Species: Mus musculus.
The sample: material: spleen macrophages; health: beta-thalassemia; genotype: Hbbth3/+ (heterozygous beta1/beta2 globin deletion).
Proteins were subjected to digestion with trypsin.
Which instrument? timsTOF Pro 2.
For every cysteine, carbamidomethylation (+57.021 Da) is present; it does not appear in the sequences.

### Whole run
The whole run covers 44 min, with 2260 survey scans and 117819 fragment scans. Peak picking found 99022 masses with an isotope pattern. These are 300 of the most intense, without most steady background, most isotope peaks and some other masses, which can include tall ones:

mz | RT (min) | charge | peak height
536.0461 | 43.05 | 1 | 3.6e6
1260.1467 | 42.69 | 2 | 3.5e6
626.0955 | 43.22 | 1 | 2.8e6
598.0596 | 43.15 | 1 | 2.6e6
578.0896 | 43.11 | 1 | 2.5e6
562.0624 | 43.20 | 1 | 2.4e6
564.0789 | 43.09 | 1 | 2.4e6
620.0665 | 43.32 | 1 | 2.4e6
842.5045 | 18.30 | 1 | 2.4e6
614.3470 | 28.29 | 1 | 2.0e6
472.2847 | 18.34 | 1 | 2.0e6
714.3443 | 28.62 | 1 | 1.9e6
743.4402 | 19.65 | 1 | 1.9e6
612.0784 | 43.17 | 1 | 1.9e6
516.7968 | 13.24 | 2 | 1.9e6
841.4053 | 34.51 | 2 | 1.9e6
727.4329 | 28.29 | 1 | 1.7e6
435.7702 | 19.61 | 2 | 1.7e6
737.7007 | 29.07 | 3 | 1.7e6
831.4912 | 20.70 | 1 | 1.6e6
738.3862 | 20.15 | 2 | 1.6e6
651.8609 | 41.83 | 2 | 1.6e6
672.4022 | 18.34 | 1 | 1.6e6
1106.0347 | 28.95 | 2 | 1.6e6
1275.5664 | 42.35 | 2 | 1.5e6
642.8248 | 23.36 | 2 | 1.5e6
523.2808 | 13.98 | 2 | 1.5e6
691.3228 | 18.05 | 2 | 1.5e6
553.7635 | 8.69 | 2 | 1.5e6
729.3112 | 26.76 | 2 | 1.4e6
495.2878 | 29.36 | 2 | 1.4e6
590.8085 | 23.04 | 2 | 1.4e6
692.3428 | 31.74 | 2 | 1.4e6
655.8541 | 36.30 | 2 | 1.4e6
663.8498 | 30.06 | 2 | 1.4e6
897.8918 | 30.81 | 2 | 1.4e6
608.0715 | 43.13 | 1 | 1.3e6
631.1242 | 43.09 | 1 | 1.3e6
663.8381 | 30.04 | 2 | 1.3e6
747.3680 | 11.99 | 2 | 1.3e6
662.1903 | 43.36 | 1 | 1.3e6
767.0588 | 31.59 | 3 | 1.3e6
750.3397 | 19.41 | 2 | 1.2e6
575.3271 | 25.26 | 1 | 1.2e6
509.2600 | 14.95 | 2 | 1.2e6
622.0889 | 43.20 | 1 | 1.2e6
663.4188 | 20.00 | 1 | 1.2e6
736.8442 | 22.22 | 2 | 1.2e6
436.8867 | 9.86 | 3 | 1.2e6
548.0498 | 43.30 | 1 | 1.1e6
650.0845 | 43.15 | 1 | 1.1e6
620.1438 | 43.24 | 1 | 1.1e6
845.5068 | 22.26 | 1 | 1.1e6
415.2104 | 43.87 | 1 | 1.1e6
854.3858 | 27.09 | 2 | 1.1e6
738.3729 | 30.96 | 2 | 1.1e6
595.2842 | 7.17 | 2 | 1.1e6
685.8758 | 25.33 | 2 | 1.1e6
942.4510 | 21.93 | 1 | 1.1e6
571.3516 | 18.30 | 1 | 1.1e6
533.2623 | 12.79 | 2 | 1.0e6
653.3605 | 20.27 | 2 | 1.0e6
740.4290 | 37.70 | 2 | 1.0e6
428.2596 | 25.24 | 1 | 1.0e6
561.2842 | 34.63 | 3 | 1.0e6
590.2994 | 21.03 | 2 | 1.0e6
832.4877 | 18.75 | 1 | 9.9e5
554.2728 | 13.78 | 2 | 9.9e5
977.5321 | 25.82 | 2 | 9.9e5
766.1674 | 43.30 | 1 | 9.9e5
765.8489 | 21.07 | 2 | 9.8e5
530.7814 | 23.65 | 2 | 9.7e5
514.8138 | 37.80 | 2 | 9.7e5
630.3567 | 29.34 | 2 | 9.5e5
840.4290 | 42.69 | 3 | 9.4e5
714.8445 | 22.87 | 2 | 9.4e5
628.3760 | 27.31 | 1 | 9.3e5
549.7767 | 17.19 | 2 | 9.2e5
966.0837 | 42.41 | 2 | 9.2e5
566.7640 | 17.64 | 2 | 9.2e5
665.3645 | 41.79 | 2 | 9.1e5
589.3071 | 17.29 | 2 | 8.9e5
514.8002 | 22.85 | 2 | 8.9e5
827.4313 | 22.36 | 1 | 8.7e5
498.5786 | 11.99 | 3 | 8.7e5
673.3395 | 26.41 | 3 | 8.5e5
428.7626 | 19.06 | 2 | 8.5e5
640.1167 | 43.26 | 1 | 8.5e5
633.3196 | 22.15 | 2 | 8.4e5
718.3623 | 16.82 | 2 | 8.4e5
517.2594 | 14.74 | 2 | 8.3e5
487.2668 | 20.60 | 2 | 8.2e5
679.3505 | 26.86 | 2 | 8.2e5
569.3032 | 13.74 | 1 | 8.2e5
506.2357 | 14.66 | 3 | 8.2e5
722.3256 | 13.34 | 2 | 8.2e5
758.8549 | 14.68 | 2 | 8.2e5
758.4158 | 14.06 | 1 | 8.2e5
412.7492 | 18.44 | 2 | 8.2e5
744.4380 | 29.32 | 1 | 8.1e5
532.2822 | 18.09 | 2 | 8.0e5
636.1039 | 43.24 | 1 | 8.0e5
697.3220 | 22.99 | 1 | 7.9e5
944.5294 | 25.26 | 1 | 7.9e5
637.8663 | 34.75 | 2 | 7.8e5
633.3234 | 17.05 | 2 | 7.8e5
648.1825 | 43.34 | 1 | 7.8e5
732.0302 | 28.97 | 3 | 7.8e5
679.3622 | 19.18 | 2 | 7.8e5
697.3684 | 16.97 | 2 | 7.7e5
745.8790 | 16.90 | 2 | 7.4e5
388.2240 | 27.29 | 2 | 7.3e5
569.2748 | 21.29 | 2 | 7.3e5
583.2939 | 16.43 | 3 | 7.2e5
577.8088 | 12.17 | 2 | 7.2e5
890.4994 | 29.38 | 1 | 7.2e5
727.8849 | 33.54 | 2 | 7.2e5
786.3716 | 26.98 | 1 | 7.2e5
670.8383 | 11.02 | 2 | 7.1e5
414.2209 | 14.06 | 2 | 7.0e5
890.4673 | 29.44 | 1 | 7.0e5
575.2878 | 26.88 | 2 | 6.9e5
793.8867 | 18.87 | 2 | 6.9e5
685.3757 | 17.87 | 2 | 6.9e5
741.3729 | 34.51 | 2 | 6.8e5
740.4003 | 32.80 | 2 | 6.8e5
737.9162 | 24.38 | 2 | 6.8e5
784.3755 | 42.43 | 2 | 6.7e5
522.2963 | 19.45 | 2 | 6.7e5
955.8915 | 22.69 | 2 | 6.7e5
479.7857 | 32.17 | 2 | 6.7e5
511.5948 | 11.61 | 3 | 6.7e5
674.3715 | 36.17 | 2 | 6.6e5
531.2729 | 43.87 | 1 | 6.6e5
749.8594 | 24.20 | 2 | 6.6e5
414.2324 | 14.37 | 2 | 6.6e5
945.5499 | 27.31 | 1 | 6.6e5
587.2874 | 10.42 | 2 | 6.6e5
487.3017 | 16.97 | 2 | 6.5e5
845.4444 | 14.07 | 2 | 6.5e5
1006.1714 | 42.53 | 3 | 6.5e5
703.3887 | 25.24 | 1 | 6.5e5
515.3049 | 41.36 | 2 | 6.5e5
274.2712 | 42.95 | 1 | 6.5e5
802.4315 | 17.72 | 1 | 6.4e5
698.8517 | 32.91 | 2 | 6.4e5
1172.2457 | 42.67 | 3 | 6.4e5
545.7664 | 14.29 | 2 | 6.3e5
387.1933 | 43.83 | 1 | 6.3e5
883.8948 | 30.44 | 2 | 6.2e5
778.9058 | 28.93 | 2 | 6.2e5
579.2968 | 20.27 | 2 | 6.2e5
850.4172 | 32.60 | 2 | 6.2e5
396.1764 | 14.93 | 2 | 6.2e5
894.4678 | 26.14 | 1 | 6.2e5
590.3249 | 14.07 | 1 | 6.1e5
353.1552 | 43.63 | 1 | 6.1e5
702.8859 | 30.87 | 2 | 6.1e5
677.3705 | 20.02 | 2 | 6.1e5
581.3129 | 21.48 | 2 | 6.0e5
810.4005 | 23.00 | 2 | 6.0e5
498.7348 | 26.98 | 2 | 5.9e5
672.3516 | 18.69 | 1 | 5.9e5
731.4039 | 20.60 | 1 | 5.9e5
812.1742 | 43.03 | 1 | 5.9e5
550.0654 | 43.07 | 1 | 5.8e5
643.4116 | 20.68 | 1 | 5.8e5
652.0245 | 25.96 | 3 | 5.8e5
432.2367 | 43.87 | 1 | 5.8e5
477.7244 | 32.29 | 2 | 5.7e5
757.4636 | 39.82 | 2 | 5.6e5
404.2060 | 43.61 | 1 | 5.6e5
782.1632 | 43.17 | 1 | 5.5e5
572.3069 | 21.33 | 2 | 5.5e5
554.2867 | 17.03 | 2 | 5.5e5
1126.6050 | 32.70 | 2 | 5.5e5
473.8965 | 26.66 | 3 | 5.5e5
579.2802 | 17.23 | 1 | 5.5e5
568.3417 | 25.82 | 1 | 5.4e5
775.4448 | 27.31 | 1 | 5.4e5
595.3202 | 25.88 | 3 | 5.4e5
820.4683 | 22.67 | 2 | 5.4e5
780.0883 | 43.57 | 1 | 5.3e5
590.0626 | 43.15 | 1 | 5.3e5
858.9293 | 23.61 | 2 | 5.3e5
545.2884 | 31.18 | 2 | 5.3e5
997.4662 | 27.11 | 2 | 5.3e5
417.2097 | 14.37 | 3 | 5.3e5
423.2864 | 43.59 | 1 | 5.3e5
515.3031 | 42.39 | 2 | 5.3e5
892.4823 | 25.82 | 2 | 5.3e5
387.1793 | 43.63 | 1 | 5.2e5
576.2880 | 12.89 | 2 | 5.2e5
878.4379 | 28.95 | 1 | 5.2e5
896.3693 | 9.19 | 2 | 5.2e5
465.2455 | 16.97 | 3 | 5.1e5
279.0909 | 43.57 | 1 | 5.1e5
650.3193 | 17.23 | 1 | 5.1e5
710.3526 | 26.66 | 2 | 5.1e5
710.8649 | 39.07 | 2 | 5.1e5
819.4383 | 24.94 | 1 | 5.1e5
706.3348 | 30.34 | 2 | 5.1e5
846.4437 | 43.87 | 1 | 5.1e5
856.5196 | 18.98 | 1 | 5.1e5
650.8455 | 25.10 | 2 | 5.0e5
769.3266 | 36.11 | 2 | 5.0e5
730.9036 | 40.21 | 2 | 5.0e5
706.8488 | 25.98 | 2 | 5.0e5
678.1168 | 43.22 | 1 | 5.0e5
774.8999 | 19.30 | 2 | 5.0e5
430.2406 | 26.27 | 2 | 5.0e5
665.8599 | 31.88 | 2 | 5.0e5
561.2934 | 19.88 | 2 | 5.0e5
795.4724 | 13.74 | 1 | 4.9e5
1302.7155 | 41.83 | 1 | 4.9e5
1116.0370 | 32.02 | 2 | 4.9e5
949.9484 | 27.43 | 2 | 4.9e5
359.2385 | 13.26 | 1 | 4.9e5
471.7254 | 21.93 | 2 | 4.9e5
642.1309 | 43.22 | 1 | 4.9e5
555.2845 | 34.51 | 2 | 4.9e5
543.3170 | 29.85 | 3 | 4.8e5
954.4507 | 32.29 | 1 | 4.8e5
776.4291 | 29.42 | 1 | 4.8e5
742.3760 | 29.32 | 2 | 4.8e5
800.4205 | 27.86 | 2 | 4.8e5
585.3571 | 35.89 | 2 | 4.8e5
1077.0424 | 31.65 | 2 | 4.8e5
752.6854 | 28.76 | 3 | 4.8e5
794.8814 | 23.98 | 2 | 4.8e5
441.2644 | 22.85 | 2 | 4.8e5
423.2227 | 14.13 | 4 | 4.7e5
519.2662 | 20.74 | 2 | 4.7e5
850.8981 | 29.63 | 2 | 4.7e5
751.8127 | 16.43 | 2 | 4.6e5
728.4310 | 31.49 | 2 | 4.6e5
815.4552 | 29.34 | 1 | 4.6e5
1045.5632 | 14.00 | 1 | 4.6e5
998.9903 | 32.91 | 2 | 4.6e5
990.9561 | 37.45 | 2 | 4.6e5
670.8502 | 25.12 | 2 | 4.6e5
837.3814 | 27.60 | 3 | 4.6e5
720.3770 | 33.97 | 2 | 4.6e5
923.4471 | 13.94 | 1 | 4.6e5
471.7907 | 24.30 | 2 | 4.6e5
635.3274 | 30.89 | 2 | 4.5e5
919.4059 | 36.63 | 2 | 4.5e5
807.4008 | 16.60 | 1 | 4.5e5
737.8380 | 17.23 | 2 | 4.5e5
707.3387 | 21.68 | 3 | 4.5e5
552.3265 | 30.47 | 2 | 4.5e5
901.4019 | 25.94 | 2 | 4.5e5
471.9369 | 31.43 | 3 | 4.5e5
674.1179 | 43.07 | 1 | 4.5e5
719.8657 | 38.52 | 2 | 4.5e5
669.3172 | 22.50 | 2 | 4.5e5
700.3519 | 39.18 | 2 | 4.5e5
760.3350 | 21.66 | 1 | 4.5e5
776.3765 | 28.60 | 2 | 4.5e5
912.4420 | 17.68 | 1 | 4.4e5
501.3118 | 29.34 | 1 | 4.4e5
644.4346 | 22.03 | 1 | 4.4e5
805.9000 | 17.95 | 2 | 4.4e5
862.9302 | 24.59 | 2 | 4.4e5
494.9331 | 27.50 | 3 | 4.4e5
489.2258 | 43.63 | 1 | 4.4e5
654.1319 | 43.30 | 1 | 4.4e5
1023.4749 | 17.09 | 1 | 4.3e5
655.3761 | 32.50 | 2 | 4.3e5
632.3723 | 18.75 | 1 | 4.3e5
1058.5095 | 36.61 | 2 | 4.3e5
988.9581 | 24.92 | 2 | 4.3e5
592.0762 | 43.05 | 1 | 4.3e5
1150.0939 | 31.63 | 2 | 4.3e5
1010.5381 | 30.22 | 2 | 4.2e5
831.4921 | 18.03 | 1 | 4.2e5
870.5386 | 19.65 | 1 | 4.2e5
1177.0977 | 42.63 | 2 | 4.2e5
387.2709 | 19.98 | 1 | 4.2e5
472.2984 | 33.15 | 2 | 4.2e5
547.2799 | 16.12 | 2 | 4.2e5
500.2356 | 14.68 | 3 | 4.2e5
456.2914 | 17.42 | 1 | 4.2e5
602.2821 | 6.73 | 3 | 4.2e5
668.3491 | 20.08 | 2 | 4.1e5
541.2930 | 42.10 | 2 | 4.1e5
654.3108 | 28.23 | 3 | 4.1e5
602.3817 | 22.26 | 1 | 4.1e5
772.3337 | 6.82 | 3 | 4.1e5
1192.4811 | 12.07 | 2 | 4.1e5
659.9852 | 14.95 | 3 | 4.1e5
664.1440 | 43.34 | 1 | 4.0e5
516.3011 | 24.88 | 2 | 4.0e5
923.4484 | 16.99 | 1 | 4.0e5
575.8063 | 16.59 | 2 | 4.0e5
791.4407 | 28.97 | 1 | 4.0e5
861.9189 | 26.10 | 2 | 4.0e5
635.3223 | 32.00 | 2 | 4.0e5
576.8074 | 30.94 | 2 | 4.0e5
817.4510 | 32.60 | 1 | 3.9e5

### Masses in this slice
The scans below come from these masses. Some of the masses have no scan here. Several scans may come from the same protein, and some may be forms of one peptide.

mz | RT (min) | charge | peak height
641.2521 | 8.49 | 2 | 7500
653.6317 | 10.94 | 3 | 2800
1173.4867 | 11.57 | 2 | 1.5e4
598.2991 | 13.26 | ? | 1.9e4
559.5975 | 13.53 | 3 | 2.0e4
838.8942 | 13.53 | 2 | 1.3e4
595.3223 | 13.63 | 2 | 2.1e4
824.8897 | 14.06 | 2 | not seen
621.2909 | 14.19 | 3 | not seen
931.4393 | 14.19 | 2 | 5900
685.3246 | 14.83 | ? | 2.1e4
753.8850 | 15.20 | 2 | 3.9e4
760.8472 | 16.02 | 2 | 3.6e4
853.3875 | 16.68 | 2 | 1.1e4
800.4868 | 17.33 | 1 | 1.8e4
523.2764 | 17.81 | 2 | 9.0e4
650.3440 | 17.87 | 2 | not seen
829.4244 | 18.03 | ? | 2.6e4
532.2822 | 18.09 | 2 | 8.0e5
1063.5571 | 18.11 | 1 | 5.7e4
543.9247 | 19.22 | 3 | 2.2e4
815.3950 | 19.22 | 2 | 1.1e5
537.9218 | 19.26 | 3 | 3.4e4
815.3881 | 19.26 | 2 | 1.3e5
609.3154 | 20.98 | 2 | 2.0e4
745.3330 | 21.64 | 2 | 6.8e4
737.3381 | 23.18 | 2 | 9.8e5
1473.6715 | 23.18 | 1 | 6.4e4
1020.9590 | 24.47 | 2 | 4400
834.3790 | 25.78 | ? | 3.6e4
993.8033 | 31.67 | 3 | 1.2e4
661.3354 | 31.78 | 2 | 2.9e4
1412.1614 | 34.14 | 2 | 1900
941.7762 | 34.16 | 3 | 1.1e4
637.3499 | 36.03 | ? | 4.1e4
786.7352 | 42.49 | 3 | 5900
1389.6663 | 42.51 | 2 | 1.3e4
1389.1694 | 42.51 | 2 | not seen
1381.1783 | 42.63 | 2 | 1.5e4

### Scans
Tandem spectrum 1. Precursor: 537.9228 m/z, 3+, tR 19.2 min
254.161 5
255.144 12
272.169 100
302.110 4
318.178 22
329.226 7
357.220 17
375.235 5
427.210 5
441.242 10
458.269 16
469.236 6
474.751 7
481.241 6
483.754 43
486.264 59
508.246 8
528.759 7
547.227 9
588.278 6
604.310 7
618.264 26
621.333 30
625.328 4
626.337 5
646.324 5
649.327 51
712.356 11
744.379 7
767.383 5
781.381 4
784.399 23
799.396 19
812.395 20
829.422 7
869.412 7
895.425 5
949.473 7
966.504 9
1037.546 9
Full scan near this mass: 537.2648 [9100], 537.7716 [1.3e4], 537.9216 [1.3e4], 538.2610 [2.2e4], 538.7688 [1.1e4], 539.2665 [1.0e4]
Proposed sequence: RSLEYYT(-h2o)VACDPR, probability 0.90
Annotation: 272.169 [y2] | 486.264 [b4] | 649.327 [b5] | 621.333 [a5] | 618.264 [y5] | 784.399 [a6] | 812.395 [b6] | 357.220 [b3] | 458.269 [a4] | 255.144 [y2-NH3] | 547.227 [y4] | 329.226 [a3] | 469.236 [b4-NH3] | 895.425 [b7] | 254.161 [y2-H2O]

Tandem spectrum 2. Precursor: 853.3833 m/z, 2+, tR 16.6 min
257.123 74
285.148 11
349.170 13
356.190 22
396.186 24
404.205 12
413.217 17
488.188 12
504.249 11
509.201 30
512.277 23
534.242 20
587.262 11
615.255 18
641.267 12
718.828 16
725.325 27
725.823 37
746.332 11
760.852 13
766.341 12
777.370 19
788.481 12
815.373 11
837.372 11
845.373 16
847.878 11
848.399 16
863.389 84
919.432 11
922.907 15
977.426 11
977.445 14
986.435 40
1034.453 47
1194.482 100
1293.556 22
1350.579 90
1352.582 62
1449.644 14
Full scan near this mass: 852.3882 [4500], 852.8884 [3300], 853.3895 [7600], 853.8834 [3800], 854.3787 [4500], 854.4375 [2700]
Proposed sequence: ANAVGVCGNPSGLCSDK, probability 0.99
Annotation: 1194.482 [y11] | 1350.579 [y13] | 863.389 [y8] | 257.123 [b3] | 1034.453 [y10] | 725.823 [y14^2+ M+1] | 509.201 [y4] | 725.325 [y14^2+] | 396.186 [b5-NH3] | 512.277 [b6] | 1293.556 [y12] | 356.190 [b4] | 413.217 [b5] | 845.373 [y8-H2O] | 1449.644 [y14] | 977.445 [y9] | 760.852 [y15^2+] | 349.170 [y3] | 766.341 [y7]

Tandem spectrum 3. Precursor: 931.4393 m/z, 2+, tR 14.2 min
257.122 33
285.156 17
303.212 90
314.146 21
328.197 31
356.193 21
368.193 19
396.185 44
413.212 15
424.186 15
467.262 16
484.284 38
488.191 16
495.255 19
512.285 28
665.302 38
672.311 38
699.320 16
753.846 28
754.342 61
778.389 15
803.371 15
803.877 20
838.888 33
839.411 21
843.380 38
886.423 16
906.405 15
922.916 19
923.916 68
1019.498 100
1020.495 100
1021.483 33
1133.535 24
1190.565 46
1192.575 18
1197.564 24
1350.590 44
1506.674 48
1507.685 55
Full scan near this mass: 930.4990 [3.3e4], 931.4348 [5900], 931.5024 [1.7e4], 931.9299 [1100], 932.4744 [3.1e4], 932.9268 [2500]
Relative to scan 2, the neutral mass is about 156.11 Da heavier. Recurring here: scan 2's b3, b4, b5 and b6. Shifted by that mass: that scan's y4 to 665.302 (y5 here), y8 to 1019.498 (y9 here), y9 to 1133.535 (y10 here), y10 to 1190.565 (y11 here), y11 to 1350.590 (y12 here).
Proposed sequence: ANAVGVCGNPSGLCSDKR, probability 0.99
Annotation: 1020.495 [y9 M+1] | 1019.498 [y9] | 303.212 [y2] | 1507.685 [y14 M+1] | 1506.674 [y14] | 1190.565 [y11] | 396.185 [b5-NH3] | 1350.590 [y12] | 665.302 [y5] | 843.380 [b9] | 484.284 [a6] | 672.311 [b7] | 838.888 [y16^2+] | 257.122 [b3] | 328.197 [a4] | 512.285 [b6] | 753.846 [y14^2+] | 1133.535 [y10] | 1197.564 [b13] | 356.193 [b4] | 803.877 [y15^2+ M+1] | 495.255 [b6-NH3] | 922.916 [p-NH3^2+] | 285.156 [int. NAV] | 778.389 [y6] | 803.371 [y15^2+] | 413.212 [b5]

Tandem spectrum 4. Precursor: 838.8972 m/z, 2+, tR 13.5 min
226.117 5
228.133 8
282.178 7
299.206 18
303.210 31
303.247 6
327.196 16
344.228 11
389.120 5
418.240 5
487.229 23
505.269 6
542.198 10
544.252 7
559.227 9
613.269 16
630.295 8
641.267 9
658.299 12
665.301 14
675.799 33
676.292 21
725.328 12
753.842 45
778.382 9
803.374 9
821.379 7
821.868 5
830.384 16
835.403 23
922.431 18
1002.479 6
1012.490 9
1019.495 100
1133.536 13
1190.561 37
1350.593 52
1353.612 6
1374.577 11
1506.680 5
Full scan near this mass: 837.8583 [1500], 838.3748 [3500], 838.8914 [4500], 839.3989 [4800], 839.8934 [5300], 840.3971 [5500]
Compared with scan 3, this peptide measures about 185.08 Da lighter. Recurring here: that scan's y6, y9, y10, y11, y12, y14, y14^2+ and y15^2+. Shifted by that mass: that scan's b5 to 228.133 (b3 here), b7 to 487.229 (b5 here), b9 to 658.299 (b7 here), b13 to 1012.490 (b11 here).
Proposed sequence: AVGVCGNPSGLCSDKR, probability 0.99
Annotation: 1019.495 [y9] | 1350.593 [y12] | 753.842 [y14^2+] | 1190.561 [y11] | 675.799 [y12^2+] | 303.210 [y2] | 487.229 [b5] | 835.403 [y7] | 922.431 [y8] | 830.384 [p-NH3^2+] | 665.301 [y5] | 1133.536 [y10] | 658.299 [b7] | 725.328 [y13^2+] | 1374.577 [b14] | 778.382 [y6] | 1012.490 [b11] | 803.374 [y15^2+] | 641.267 [b7-NH3] | 228.133 [b3] | 544.252 [b6] | 1002.479 [y9-NH3] | 505.269 [y4] | 418.240 [y3] | 1506.680 [y14]

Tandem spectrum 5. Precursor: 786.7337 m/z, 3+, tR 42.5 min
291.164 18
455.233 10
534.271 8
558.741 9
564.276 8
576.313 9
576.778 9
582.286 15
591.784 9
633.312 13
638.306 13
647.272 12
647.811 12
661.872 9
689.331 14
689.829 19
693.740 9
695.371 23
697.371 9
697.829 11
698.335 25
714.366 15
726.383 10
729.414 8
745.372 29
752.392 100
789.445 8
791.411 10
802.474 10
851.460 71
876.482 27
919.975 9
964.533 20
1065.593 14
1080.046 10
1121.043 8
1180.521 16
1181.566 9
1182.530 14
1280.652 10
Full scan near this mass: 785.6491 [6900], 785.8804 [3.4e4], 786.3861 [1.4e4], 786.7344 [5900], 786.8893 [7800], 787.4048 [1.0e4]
Proposed sequence: SLFWKEEMELTLVGLQYSGK, probability 0.98
Annotation: 752.392 [y7] | 851.460 [y8] | 745.372 [b12-H2O^2+] | 695.371 [y6] | 964.533 [y9] | 689.829 [b11-NH3^2+ M+1] | 291.164 [y3] | 1180.521 [b9] | 582.286 [y5] | 689.331 [b11-NH3^2+] | 1065.593 [y10] | 638.306 [b10-H2O^2+] | 697.829 [b11^2+] | 791.411 [b6] | 534.271 [b4] | 564.276 [y5-H2O]

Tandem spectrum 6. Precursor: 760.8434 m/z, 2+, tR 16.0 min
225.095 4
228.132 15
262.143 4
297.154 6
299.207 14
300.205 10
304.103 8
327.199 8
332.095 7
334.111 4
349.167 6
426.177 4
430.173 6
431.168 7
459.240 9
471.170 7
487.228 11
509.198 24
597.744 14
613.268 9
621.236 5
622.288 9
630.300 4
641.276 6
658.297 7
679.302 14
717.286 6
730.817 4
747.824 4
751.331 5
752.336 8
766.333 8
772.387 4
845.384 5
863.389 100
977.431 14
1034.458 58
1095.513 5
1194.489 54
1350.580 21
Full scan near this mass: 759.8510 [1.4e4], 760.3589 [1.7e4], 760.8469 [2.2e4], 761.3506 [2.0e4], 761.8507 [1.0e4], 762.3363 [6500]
Compared with scan 4, the neutral mass is about 156.11 Da lighter. The peaks in common include that scan's b3, b5 and b7. Moved by the same mass: scan 4's y4 to 349.167 (y3 here), y5 to 509.198 (y4 here), y6 to 622.288 (y5 here), y7 to 679.302 (y6 here), y8 to 766.333 (y7 here).
Proposed sequence: AVGVCGNPSGLCSDK, probability 0.99
Annotation: 863.389 [y8] | 1034.458 [y10] | 1194.489 [y11] | 509.198 [y4] | 1350.580 [y13] | 228.132 [b3] | 597.744 [y11^2+] | 679.302 [y6] | 977.431 [y9] | 299.207 [a4] | 487.228 [b5] | 622.288 [y5] | 752.336 [p-NH3^2+] | 327.199 [b4] | 766.333 [y7] | 658.297 [b7] | 431.168 [int. VCGN] | 349.167 [y3] | 641.276 [b7-NH3] | 845.384 [y8-H2O] | 630.300 [a7] | 262.143 [y2]

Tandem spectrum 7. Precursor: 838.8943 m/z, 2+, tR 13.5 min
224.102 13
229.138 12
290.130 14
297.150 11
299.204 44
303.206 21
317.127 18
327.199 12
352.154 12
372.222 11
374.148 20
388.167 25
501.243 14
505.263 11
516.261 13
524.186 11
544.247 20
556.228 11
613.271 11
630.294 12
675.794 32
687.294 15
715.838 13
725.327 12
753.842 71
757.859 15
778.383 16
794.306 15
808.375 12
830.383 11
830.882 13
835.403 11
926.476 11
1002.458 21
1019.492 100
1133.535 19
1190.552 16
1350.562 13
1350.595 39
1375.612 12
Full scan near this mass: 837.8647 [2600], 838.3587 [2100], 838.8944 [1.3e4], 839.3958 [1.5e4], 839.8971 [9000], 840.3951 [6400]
The same precursor as scan 4 and at about the same time. Shared peaks include scan 4's y7, y9, y10, y11, y12, y12^2+, y13^2+ and y14^2+.
Proposed sequence: AVGVCGNPSGLCSDKR, probability 0.99
Annotation: 1019.492 [y9] | 753.842 [y14^2+] | 299.204 [a4] | 1350.595 [y12] | 675.794 [y12^2+] | 303.206 [y2] | 1002.458 [y9-NH3] | 374.148 [int. GVCG] | 544.247 [b6] | 1133.535 [y10] | 317.127 [int. GVC] | 778.383 [y6] | 1190.552 [y11] | 501.243 [y9-H2O^2+] | 516.261 [a6] | 830.882 [p-NH3^2+ M+1] | 725.327 [y13^2+] | 327.199 [b4] | 505.263 [y4] | 835.403 [y7] | 830.383 [p-NH3^2+]

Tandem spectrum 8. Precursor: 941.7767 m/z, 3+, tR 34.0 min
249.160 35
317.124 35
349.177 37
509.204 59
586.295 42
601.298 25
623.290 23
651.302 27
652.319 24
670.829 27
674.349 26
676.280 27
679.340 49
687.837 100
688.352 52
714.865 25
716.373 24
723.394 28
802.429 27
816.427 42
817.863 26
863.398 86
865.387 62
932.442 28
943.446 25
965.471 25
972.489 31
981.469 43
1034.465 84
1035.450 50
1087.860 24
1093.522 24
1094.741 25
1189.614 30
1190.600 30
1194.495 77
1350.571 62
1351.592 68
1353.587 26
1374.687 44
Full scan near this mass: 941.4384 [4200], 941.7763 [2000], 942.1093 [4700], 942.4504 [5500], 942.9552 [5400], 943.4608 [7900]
Against scan 2, the neutral mass is about 1117.56 Da heavier. Recurring here: that scan's y3, y4, y8, y10, y11 and y13. Moved by the same mass: that scan's b3 to 1374.687 (b13 here).
Proposed sequence: GLNTFLHTSFANAVGVCGNPSGLCSDK, probability 0.90
Annotation: 687.837 [b13^2+] | 863.398 [y8] | 1034.465 [y10] | 1194.495 [y11] | 1350.571 [y13] | 509.204 [y4] | 679.340 [b13-NH3^2+] | 1374.687 [b13] | 586.295 [b11-H2O^2+] | 349.177 [y3] | 1189.614 [b11] | 817.863 [y16^2+] | 652.319 [b12^2+]

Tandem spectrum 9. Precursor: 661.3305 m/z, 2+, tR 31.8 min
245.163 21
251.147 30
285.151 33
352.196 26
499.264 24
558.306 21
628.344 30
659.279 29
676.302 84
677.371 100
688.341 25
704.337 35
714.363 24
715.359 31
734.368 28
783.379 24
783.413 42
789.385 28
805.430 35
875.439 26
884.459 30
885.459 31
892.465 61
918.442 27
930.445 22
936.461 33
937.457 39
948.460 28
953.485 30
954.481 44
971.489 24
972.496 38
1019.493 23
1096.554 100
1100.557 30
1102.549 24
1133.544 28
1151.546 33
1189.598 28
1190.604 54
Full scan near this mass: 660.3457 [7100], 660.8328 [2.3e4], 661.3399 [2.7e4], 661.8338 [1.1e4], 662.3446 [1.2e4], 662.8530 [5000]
Proposed sequence: GLNTFLHTSFAN, probability 0.99
Annotation: 676.302 [y6] | 783.413 [b7] | 937.457 [y8 M+1] | 1151.546 [y10] | 936.461 [y8] | 285.151 [b3] | 885.459 [b8 M+1] | 1100.557 [b10-H2O] | 628.344 [b6-H2O] | 953.485 [b9-H2O] | 251.147 [int. LH] | 884.459 [b8] | 659.279 [y6-NH3] | 789.385 [y7] | 1189.598 [b11] | 1133.544 [y10-H2O] | 918.442 [y8-H2O] | 352.196 [int. LHT] | 499.264 [int. TFLH] | 971.489 [b9] | 1019.493 [y9-H2O]

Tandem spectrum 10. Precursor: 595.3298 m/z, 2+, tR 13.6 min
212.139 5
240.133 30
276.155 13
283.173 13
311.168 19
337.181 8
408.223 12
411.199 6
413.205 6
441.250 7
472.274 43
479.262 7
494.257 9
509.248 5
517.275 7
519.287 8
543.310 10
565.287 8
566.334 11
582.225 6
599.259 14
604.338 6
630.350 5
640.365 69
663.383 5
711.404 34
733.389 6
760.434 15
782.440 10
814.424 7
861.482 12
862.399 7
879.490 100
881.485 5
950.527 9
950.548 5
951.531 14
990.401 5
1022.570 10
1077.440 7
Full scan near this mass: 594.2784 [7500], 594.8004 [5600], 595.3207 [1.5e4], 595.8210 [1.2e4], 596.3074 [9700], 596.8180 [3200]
Proposed sequence: APAAPAAPAPVEK, probability 0.99
Annotation: 879.490 [y9] | 640.365 [y6] | 472.274 [y4] | 711.404 [y7] | 240.133 [b3] | 311.168 [b4] | 276.155 [y2] | 861.482 [y9-H2O] | 408.223 [b5] | 782.440 [y8] | 543.310 [y5] | 950.527 [y10] | 494.257 [int. PAPVE] | 479.262 [b6] | 212.139 [a3]

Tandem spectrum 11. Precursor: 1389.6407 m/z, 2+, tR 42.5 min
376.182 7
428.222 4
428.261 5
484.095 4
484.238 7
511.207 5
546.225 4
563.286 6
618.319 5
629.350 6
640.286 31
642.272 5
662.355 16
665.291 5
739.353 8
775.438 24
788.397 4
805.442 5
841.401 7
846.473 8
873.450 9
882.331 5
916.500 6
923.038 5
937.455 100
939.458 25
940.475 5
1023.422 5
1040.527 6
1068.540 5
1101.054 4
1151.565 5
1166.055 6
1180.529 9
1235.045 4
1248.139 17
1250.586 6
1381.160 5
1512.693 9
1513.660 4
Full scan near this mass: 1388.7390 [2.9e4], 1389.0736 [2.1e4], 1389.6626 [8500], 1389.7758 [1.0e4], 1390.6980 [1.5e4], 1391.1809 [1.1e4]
Proposed sequence: TTFVNVIASGQFSEDMIPTVGFNM(ox)R at M+1, probability 0.60 / TTFVNVIASGQ(deam)FSEDMIPTVGFNM(ox)R, probability 0.25
Annotation (best match): 937.455 [y8] | 640.286 [y5] | 775.438 [b7] | 662.355 [b6] | 1512.693 [y13] | 846.473 [b8] | 739.353 [y6] | 563.286 [b5]

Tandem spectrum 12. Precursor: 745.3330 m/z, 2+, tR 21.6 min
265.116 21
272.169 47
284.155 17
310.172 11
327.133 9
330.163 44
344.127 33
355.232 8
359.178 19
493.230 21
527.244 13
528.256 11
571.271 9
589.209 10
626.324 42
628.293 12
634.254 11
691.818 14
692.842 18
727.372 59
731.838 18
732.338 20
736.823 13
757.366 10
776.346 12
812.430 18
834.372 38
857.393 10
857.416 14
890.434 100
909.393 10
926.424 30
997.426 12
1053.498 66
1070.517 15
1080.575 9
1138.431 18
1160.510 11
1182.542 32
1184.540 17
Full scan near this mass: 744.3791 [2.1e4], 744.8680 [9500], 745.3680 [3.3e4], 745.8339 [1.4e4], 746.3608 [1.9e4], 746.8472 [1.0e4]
Proposed sequence: not identified

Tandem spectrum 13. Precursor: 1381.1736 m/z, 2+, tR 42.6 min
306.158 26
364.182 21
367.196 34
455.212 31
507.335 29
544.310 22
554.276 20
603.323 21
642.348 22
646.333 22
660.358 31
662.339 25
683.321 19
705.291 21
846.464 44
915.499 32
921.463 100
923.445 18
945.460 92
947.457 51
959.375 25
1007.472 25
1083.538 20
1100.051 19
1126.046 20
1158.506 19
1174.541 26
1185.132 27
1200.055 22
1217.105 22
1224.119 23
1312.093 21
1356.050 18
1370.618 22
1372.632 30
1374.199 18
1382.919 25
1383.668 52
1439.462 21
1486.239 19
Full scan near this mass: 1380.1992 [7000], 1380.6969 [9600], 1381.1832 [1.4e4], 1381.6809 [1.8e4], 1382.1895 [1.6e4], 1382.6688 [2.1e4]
Proposed sequence: TTFVNVIASGQFSEDMIPTVGFNMR, probability 0.60
Annotation: 921.463 [y8] | 846.464 [b8] | 915.499 [b9-H2O] | 1372.632 [p-NH3^2+] | 306.158 [y2] | 662.339 [b6] | 1100.051 [y20^2+]

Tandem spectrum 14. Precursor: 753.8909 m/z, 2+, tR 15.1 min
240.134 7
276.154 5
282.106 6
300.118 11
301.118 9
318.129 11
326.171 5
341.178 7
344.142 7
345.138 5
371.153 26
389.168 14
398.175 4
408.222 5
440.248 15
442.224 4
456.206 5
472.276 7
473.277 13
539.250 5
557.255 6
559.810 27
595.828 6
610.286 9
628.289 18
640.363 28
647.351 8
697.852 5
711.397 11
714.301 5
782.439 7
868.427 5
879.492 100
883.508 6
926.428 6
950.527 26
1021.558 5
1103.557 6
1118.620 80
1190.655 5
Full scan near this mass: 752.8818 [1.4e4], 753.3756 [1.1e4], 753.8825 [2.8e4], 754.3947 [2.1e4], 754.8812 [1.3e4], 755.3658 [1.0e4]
Relative to scan 10, this peptide measures about 317.12 Da heavier. Recurring here: scan 10's y2, y4, y6, y7, y8, y9 and y10. Shifted by that mass: that scan's b3 to 557.255 (b6 here), b4 to 628.289 (b7 here).
Proposed sequence: SETAPAAPAAPAPVEK, probability 0.99
Annotation: 879.492 [y9] | 1118.620 [y12] | 640.363 [y6] | 559.810 [y12^2+] | 950.527 [y10] | 371.153 [b4-H2O] | 628.289 [b7] | 440.248 [y9^2+] | 389.168 [b4] | 300.118 [b3-H2O] | 318.129 [b3] | 711.397 [y7] | 610.286 [b7-H2O] | 472.276 [y4] | 341.178 [int. TAPA] | 240.134 [int. APA] | 782.439 [y8] | 557.255 [b6] | 276.154 [y2] | 1021.558 [y11] | 408.222 [int. PAAPA] | 539.250 [b6-H2O] | 326.171 [int. PVE]

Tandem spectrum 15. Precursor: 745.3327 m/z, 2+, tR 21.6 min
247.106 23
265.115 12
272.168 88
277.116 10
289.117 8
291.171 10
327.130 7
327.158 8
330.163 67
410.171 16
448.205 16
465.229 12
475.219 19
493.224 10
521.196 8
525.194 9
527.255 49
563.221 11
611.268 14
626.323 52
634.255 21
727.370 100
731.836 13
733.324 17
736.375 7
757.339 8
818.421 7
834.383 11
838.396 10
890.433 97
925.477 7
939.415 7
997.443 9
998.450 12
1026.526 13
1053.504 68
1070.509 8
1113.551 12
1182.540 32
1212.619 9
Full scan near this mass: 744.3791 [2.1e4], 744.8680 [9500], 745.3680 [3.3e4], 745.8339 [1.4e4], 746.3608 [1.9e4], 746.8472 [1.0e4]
Proposed sequence: SLEYYTVACDP(ox)R, probability 0.25
Annotation: 330.163 [b3] | 634.255 [y5] | 475.219 [b4-H2O] | 733.324 [y6] | 465.229 [a4] | 563.221 [y4] | 834.383 [y7] | 838.396 [b7-H2O] | 493.224 [b4] | 997.443 [y8] | 757.339 [b6]

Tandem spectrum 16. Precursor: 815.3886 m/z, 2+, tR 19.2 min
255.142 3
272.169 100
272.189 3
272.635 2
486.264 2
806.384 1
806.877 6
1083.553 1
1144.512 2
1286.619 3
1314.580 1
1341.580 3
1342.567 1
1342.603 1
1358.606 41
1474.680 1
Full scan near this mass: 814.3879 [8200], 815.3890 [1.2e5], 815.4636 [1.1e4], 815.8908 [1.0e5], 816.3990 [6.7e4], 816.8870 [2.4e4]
Proposed sequence: RSLEYYTVACDPR, probability 0.90
Annotation: 272.169 [y2] | 1358.606 [b11] | 806.877 [p-NH3^2+] | 1341.580 [b11-NH3] | 255.142 [y2-NH3] | 486.264 [b4] | 1144.512 [y9] | 1083.553 [b9] | 806.384 [p-H2O^2+]

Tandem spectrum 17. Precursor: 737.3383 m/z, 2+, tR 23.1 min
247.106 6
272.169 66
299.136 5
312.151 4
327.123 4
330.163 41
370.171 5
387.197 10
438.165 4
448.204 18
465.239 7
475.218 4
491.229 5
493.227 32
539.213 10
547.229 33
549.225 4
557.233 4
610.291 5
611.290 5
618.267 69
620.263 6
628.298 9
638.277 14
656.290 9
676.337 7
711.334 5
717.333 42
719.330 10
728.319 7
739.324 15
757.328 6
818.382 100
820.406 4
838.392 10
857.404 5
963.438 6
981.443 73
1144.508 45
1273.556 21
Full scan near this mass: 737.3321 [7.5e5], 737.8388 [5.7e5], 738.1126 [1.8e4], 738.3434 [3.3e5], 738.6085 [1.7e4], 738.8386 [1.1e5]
Against scan 16, the neutral mass is about 156.10 Da lighter. Shared peaks include that scan's y2 and y9. Shifted by that mass: scan 16's b4 to 330.163 (b3 here).
Proposed sequence: SLEYYTVACDPR, probability 0.99
Annotation: 818.382 [y7] | 981.443 [y8] | 618.267 [y5] | 272.169 [y2] | 1144.508 [y9] | 717.333 [y6] | 330.163 [b3] | 547.229 [y4] | 493.227 [b4] | 1273.556 [y10] | 739.324 [b6-H2O] | 638.277 [b5-H2O] | 387.197 [y3] | 838.392 [b7-H2O] | 628.298 [a5] | 656.290 [b5] | 728.319 [p-H2O^2+] | 963.438 [y8-H2O] | 757.328 [b6] | 370.171 [y3-NH3] | 491.229 [y8^2+] | 475.218 [b4-H2O] | 312.151 [b3-H2O]

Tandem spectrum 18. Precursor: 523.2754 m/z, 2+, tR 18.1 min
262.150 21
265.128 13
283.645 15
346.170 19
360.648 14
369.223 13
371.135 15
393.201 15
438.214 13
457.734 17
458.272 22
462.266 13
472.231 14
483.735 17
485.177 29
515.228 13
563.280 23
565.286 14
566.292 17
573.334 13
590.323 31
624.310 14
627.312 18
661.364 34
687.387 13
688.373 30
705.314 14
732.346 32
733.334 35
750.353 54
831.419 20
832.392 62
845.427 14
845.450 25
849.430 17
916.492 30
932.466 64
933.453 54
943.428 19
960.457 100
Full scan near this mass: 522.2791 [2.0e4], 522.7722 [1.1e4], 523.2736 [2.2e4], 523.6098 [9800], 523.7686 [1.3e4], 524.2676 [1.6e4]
Proposed sequence: IT(-h2o)VCNITSR, probability 0.90
Annotation: 932.466 [y8] | 832.392 [y7-NH3] | 750.353 [y6] | 733.334 [y6-NH3] | 732.346 [y6-H2O] | 590.323 [y5] | 458.272 [y4-H2O] | 262.150 [y2] | 346.170 [y3-NH3] | 438.214 [b4-H2O]

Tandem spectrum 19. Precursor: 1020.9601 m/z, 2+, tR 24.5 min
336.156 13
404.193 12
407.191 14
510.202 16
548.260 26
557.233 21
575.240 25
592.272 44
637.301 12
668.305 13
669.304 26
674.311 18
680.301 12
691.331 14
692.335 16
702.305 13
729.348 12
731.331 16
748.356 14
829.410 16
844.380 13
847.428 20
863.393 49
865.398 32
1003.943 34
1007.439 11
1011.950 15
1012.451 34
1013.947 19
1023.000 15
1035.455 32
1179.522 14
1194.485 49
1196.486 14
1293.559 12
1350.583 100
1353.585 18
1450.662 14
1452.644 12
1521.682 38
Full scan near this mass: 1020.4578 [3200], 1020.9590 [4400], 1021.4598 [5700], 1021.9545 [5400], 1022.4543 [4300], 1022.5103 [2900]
Compared with scan 2, this peptide measures about 335.15 Da heavier. The peaks in common include that scan's y8, y11, y12 and y13. Moved by the same mass: scan 2's b3 to 592.272 (b6 here), b4 to 691.331 (b7 here), b5 to 748.356 (b8 here), b6 to 847.428 (b9 here).
Proposed sequence: TSFANAVGVCGNPSGLCSDK, probability 0.90
Annotation: 1350.583 [y13] | 1194.485 [y11] | 863.393 [y8] | 592.272 [b6] | 1012.451 [p-NH3^2+] | 575.240 [b6-NH3] | 847.428 [b9] | 674.311 [b7-NH3] | 731.331 [b8-NH3] | 829.410 [b9-H2O] | 1011.950 [p-H2O^2+] | 691.331 [b7] | 748.356 [b8] | 407.191 [b4] | 336.156 [b3] | 844.380 [y17-H2O^2+] | 404.193 [int. FANA] | 1293.559 [y12]

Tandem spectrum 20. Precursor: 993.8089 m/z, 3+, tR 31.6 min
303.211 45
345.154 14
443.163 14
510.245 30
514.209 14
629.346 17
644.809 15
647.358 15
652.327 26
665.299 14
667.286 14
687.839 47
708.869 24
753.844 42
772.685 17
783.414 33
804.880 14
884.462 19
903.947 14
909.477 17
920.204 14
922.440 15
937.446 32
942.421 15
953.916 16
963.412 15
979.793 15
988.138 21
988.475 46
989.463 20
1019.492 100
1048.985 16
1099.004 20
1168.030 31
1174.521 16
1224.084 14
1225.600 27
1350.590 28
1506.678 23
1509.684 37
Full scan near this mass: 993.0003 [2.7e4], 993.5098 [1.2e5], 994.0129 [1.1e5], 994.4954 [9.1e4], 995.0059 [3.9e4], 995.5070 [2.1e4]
Compared with scan 8, the neutral mass is about 156.10 Da heavier. The peaks in common include that scan's b12^2+ and b13^2+. Moved by the same mass: that scan's y4 to 665.299 (y5 here), y8 to 1019.492 (y9 here), y11 to 1350.590 (y12 here), y13 to 1506.678 (y14 here).
Proposed sequence: GLNTFLHTSFANAVGVCGNPSGLCSDKR, probability 0.90
Annotation: 1019.492 [y9] | 687.839 [b13^2+] | 988.475 [p-NH3^3+ M+1] | 303.211 [y2] | 753.844 [y14^2+] | 783.414 [b7] | 510.245 [y9^2+] | 1350.590 [y12] | 652.327 [b12^2+] | 1506.678 [y14] | 988.138 [p-NH3^3+] | 1099.004 [y21^2+] | 884.462 [b8] | 922.440 [y8] | 665.299 [y5] | 667.286 [y12-NH3^2+] | 1224.084 [y23^2+]

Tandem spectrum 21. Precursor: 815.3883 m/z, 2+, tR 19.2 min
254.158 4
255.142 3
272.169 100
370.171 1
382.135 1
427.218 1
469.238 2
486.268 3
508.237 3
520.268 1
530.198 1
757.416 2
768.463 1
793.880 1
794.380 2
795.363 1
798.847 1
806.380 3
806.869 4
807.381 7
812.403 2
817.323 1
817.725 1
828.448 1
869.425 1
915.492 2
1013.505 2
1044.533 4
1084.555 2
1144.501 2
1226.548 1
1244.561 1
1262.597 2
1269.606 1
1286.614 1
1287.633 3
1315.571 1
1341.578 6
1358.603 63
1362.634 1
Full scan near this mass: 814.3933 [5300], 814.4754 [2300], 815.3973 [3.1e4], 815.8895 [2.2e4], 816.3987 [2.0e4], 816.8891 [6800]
Same precursor as scan 16 and at about the same time. Shared peaks include that scan's b4, b11, y2 and y9.
Proposed sequence: RSLEYYTVACDPR, probability 0.90
Annotation: 272.169 [y2] | 1358.603 [b11] | 1341.578 [b11-NH3] | 806.869 [p-NH3^2+] | 255.142 [y2-NH3] | 806.380 [p-H2O^2+] | 486.268 [b4] | 469.238 [b4-NH3] | 1144.501 [y9] | 794.380 [b6-H2O] | 812.403 [b6] | 530.198 [y4-NH3] | 1226.548 [b10-NH3] | 370.171 [y3-NH3] | 795.363 [b6-NH3]

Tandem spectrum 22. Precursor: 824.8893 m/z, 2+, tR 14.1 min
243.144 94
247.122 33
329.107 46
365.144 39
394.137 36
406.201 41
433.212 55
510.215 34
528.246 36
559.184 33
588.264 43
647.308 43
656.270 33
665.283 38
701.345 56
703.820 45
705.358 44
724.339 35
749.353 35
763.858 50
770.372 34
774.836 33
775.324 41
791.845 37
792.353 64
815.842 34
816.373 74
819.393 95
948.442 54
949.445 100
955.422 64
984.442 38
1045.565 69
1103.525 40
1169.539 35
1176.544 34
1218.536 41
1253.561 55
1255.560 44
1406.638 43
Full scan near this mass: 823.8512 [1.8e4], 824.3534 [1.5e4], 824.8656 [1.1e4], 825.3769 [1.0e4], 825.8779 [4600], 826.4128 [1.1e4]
Proposed sequence: NKTEDLEATSEHFK, probability 0.99
Annotation: 819.393 [y7] | 243.144 [b2] | 816.373 [p-NH3^2+] | 701.345 [b6] | 948.442 [y8] | 703.820 [y12^2+] | 588.264 [b5] | 1406.638 [y12] | 647.308 [y5] | 1218.536 [b11] | 984.442 [b9-H2O] | 1176.544 [y10]

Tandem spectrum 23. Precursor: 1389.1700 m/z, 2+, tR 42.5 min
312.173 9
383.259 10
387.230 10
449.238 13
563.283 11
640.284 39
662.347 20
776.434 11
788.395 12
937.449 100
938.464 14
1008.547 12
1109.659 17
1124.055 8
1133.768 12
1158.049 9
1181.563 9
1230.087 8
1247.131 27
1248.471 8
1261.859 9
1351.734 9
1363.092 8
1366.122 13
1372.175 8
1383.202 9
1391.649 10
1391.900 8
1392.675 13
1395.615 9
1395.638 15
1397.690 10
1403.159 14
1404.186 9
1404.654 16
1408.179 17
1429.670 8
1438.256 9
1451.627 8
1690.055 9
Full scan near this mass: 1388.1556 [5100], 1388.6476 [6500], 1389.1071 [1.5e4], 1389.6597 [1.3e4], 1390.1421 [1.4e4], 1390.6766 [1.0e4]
Proposed sequence: TTFVNVIASGQFSEDMIPTVGFNM(ox)R, probability 0.90
Annotation: 937.449 [y8] | 640.284 [y5] | 662.347 [b6] | 449.238 [b4] | 563.283 [b5] | 1181.563 [y10]

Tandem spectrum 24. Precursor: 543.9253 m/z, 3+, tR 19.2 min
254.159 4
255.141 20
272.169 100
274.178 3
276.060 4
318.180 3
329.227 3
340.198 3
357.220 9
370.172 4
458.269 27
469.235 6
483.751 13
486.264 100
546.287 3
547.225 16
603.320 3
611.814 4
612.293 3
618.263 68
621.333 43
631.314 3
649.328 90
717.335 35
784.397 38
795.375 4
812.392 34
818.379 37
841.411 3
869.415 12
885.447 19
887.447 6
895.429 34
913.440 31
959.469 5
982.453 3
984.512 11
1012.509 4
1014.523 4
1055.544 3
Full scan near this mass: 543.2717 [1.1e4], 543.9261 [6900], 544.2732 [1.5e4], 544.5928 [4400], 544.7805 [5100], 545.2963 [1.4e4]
The same neutral mass as scan 21, at another charge and at about the same time. Recurring here: scan 21's b4, b6 and y2.
Proposed sequence: RSLEYYTVACDPR, probability 0.99
Annotation: 272.169 [y2] | 486.264 [b4] | 649.328 [b5] | 618.263 [y5] | 621.333 [a5] | 784.397 [a6] | 818.379 [y7] | 717.335 [y6] | 812.392 [b6] | 895.429 [b7-H2O] | 913.440 [b7] | 458.269 [a4] | 255.141 [y2-NH3] | 885.447 [a7] | 547.225 [y4] | 984.512 [a8] | 357.220 [b3] | 469.235 [b4-NH3] | 254.159 [y2-H2O] | 370.172 [y3-NH3] | 795.375 [b6-NH3] | 1012.509 [b8] | 631.314 [b5-H2O] | 340.198 [b3-NH3] | 329.227 [a3]

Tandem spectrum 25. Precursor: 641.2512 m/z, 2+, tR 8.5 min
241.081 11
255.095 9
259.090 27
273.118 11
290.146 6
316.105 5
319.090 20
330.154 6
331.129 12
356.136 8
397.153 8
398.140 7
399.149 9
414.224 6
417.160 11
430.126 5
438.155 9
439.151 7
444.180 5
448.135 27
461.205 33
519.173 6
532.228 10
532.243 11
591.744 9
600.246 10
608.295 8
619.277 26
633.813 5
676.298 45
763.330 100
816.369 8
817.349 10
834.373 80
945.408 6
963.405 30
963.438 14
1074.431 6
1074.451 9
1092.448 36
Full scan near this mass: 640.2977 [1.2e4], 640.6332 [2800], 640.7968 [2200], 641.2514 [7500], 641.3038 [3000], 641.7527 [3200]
Proposed sequence: (ac)-M(ox)EEASGSAGNDR, probability 0.99
Annotation: 763.330 [y8] | 834.373 [y9] | 676.298 [y7] | 1092.448 [y11] | 461.205 [y4] | 963.405 [y10] | 259.090 [int. EE] | 448.135 [b3] | 619.277 [y6] | 319.090 [b2] | 241.081 [int. EE-H2O] | 273.118 [y2-NH3] | 532.243 [y5] | 417.160 [int. EEAS] | 817.349 [y9-NH3] | 255.095 [b2-CH4SO] | 1074.451 [y11-H2O] | 945.408 [y10-H2O] | 519.173 [b4] | 290.146 [y2] | 430.126 [b3-H2O] | 444.180 [y4-NH3]

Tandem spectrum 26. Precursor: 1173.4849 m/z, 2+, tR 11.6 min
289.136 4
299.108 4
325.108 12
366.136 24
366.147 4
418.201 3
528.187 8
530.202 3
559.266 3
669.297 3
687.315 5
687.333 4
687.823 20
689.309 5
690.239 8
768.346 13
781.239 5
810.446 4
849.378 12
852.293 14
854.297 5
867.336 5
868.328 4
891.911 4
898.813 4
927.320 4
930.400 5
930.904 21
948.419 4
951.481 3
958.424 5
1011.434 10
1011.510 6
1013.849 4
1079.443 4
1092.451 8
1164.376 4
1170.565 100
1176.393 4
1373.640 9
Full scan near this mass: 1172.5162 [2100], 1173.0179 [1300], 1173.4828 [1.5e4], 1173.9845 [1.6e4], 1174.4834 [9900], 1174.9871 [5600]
Proposed sequence: none found

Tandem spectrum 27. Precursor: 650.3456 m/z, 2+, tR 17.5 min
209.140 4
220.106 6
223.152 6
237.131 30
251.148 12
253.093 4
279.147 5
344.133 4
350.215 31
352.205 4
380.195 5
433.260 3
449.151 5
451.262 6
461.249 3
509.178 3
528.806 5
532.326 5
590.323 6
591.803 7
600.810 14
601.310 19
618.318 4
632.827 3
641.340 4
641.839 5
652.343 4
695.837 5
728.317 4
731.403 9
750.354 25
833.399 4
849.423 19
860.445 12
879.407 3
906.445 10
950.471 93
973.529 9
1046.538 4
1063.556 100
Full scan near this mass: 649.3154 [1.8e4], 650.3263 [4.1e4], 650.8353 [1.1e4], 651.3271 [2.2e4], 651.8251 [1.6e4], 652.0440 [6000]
Proposed sequence: VHITVCNITSR, probability 0.99
Annotation: 1063.556 [y9] | 950.471 [y8] | 350.215 [b3] | 237.131 [b2] | 750.354 [y6] | 601.310 [y10^2+ M+1] | 849.423 [y7] | 600.810 [y10^2+] | 251.148 [int. HI] | 591.803 [y10-H2O^2+] | 590.323 [y5] | 451.262 [b4] | 641.839 [p-NH3^2+] | 532.326 [b5-H2O] | 1046.538 [y9-NH3] | 641.340 [p-H2O^2+] | 209.140 [a2] | 433.260 [b4-H2O]

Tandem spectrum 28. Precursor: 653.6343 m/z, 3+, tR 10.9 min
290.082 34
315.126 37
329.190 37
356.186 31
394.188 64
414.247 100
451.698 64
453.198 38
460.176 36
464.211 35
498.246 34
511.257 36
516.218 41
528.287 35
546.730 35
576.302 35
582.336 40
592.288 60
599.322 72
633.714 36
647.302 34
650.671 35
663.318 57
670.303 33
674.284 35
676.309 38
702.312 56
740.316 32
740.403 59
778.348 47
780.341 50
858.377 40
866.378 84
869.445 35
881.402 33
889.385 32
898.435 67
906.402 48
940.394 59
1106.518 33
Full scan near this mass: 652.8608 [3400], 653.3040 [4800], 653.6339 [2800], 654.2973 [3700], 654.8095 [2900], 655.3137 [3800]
Proposed sequence: VQQAEHCSIQDAQAAM(ox)R, probability 0.99
Annotation: 866.378 [y15^2+] | 599.322 [y6-CH4SO] | 592.288 [y5] | 940.394 [b8] | 663.318 [y6] | 702.312 [y12^2+] | 906.402 [y8] | 778.348 [y7] | 676.309 [b6-NH3] | 315.126 [int. QDA] | 329.190 [y3-CH4SO] | 528.287 [y5-CH4SO] | 1106.518 [y10] | 889.385 [y8-NH3] | 356.186 [b3]

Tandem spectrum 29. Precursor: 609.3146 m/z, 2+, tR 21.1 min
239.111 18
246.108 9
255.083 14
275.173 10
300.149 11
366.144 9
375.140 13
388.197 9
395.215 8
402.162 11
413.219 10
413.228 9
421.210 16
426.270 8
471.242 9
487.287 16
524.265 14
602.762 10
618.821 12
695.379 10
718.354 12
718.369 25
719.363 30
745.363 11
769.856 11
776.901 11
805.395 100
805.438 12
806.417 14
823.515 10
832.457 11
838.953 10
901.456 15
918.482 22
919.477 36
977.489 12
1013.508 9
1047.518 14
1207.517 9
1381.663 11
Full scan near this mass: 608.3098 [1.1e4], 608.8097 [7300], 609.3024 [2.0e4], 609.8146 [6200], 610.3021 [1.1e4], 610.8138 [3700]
Proposed sequence: GLEISGTFTHR, probability 0.90
Annotation: 805.395 [b8] | 718.369 [y6] | 918.482 [y8] | 901.456 [y8-NH3] | 524.265 [y9^2+] | 1047.518 [y9] | 413.228 [y3] | 246.108 [int. SGT] | 395.215 [y3-H2O]

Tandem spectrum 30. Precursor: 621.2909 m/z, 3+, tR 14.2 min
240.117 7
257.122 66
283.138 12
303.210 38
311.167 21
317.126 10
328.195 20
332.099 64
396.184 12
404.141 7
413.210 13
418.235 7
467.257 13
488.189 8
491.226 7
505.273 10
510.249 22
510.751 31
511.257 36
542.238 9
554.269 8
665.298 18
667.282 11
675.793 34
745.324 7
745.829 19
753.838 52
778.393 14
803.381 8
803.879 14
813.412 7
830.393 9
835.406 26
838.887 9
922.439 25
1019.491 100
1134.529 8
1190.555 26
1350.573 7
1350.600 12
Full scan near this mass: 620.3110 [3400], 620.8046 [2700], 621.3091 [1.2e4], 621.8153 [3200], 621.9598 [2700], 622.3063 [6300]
Same neutral mass as scan 3, in a different charge state and at about the same time. Recurring here: that scan's y5, y6, y9, y11, y12, y14^2+, y15^2+ and y16^2+.
Proposed sequence: ANAVGVCGNPSGLCSDKR, probability 0.99
Annotation: 1019.491 [y9] | 257.122 [b3] | 332.099 [int. CGN] | 753.838 [y14^2+] | 303.210 [y2] | 675.793 [y12^2+] | 835.406 [y7] | 1190.555 [y11] | 922.439 [y8] | 510.249 [y9^2+] | 665.298 [y5] | 803.879 [y15^2+ M+1] | 778.393 [y6] | 413.210 [b5] | 1350.600 [y12] | 396.184 [b5-NH3] | 667.282 [y12-NH3^2+] | 505.273 [y4] | 317.126 [int. GVC] | 830.393 [y16-NH3^2+] | 838.887 [y16^2+] | 803.381 [y15^2+] | 745.324 [y14-NH3^2+] | 418.235 [y3]

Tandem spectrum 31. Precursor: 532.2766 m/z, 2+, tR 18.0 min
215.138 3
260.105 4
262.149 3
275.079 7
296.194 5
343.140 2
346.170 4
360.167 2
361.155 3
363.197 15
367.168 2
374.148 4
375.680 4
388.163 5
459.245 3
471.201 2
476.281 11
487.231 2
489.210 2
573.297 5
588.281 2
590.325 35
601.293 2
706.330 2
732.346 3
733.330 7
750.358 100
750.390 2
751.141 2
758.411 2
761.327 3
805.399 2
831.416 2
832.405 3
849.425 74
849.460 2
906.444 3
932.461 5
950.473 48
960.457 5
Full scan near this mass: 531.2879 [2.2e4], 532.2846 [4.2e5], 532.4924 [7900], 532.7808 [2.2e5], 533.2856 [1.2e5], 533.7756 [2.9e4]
Against scan 18, the neutral mass is about 18.00 Da heavier. Recurring here: that scan's y2, y5 and y6. Shifted by that mass: scan 18's y8 to 950.473.
Proposed sequence: ITVCNITSR, probability 0.99
Annotation: 750.358 [y6] | 849.425 [y7] | 950.473 [y8] | 590.325 [y5] | 363.197 [y3] | 476.281 [y4] | 275.079 [int. CN] | 733.330 [y6-NH3] | 388.163 [int. CNI] | 573.297 [y5-NH3] | 932.461 [y8-H2O] | 296.194 [b3-H2O] | 374.148 [int. VCN] | 346.170 [y3-NH3] | 375.680 [y6^2+] | 260.105 [int. VC] | 262.149 [y2] | 832.405 [y7-NH3] | 732.346 [y6-H2O] | 215.138 [b2] | 361.155 [int. TVC] | 489.210 [int. CNIT] | 367.168 [y6-NH3^2+] | 588.281 [b5] | 343.140 [int. TVC-H2O] | 831.416 [y7-H2O] | 487.231 [int. VCNI]

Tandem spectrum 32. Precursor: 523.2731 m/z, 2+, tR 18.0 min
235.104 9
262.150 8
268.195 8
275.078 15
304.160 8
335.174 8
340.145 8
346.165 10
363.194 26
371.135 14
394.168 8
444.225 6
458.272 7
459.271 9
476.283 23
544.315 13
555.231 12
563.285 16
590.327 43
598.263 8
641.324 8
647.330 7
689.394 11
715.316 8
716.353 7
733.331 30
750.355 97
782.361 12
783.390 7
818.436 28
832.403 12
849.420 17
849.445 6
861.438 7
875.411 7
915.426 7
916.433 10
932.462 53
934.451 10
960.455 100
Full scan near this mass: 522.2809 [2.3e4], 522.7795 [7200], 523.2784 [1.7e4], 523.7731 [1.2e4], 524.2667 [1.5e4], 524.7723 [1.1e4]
The same precursor as scan 18 and at about the same time. The peaks in common include that scan's y2, y5, y6 and y8.
Proposed sequence: IT(-h2o)VCNITSR, probability 0.90
Annotation: 750.355 [y6] | 932.462 [y8] | 590.327 [y5] | 733.331 [y6-NH3] | 363.194 [y3] | 476.283 [y4] | 849.420 [y7] | 275.078 [int. CN] | 832.403 [y7-NH3] | 262.150 [y2] | 458.272 [y4-H2O] | 915.426 [y8-NH3]

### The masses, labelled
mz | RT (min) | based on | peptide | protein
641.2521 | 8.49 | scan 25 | (ac)-M(ox)EEASGSAGNDR | Vamp8
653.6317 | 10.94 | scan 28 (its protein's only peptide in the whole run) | VQQAEHCSIQDAQAAM(ox)R | Rexo4 (rests on one peptide)
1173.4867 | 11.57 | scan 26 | no label | -
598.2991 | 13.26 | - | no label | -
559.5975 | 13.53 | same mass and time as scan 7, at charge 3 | AVGVCGNPSGLCSDKR | Ear1
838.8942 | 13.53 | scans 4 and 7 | AVGVCGNPSGLCSDKR | Ear1
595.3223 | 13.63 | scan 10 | APAAPAAPAPVEK | H1-3
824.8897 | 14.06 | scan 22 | NKTEDLEATSEHFK | Vamp8
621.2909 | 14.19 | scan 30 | ANAVGVCGNPSGLCSDKR | Ear1
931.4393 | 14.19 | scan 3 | ANAVGVCGNPSGLCSDKR | Ear1
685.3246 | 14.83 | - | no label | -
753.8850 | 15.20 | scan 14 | SETAPAAPAAPAPVEK | H1-3
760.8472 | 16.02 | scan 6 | AVGVCGNPSGLCSDK | Ear1
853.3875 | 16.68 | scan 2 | ANAVGVCGNPSGLCSDK | Ear1
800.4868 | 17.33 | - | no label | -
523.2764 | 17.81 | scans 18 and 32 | IT(-h2o)VCNITSR | Ear1 (or a close relative)
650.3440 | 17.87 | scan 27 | VHITVCNITSR | Ear1 (or a close relative)
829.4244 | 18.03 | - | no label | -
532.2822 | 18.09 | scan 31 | ITVCNITSR | Ear1 (or a close relative)
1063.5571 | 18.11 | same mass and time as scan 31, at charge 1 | ITVCNITSR | Ear1 (or a close relative)
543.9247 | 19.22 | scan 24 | RSLEYYTVACDPR | Ear1
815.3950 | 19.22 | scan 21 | RSLEYYTVACDPR | Ear1
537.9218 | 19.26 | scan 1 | RSLEYYT(-h2o)VACDPR | Ear1
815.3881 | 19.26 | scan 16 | RSLEYYTVACDPR | Ear1
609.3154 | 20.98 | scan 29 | GLEISGTFTHR | Ap2b1
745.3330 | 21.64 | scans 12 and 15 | SLEYYTVACDP(ox)R (only a guess) | Ear1, if the peptide is right
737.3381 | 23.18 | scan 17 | SLEYYTVACDPR | Ear1
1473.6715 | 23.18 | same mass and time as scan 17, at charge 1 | SLEYYTVACDPR | Ear1
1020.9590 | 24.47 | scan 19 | TSFANAVGVCGNPSGLCSDK | Ear1
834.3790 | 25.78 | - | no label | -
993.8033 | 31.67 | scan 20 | GLNTFLHTSFANAVGVCGNPSGLCSDKR | Ear1
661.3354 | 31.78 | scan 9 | GLNTFLHTSFAN | Ear1 (or a close relative)
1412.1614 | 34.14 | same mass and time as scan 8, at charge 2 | GLNTFLHTSFANAVGVCGNPSGLCSDK | Ear1
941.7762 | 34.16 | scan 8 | GLNTFLHTSFANAVGVCGNPSGLCSDK | Ear1
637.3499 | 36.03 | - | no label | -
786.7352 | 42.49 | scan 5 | SLFWKEEMELTLVGLQYSGK | Arl8b
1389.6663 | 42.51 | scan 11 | TTFVNVIASGQFSEDMIPTVGFNM(ox)R at M+1 (uncertain) | Arl8b
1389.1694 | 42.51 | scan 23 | TTFVNVIASGQFSEDMIPTVGFNM(ox)R | Arl8b
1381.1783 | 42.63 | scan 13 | TTFVNVIASGQFSEDMIPTVGFNMR (uncertain) | Arl8b, if the peptide is right

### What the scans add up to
- Scans 1, 2, 3, 4, 6, 7, 8, 9, 16, 17, 18, 19, 20, 21, 24, 27, 30, 31 and 32: 12 peptides of Eosinophil cationic protein 1 (Ear1, P97426). These scans cover residues 63-90, 101-111 and 124-136 of its 155 residues. 3 of the peptides could also come from a close relative. Scan 15 may belong here too.
- Scans 5, 11 and 23: 2 peptides of ADP-ribosylation factor-like protein 8B (Arl8b, Q9CQW2). These scans cover residues 14-58 of its 186 residues. Scan 13 may belong here too.
- Scans 10 and 14: 2 peptides of Histone H1.3 (H1-3, P43277). These scans cover residues 2-17 of its 221 residues.
- Scans 22 and 25: 2 peptides of Vesicle-associated membrane protein 8 (Vamp8, O70404). These scans cover residues 1-12 and 46-59 of its 101 residues.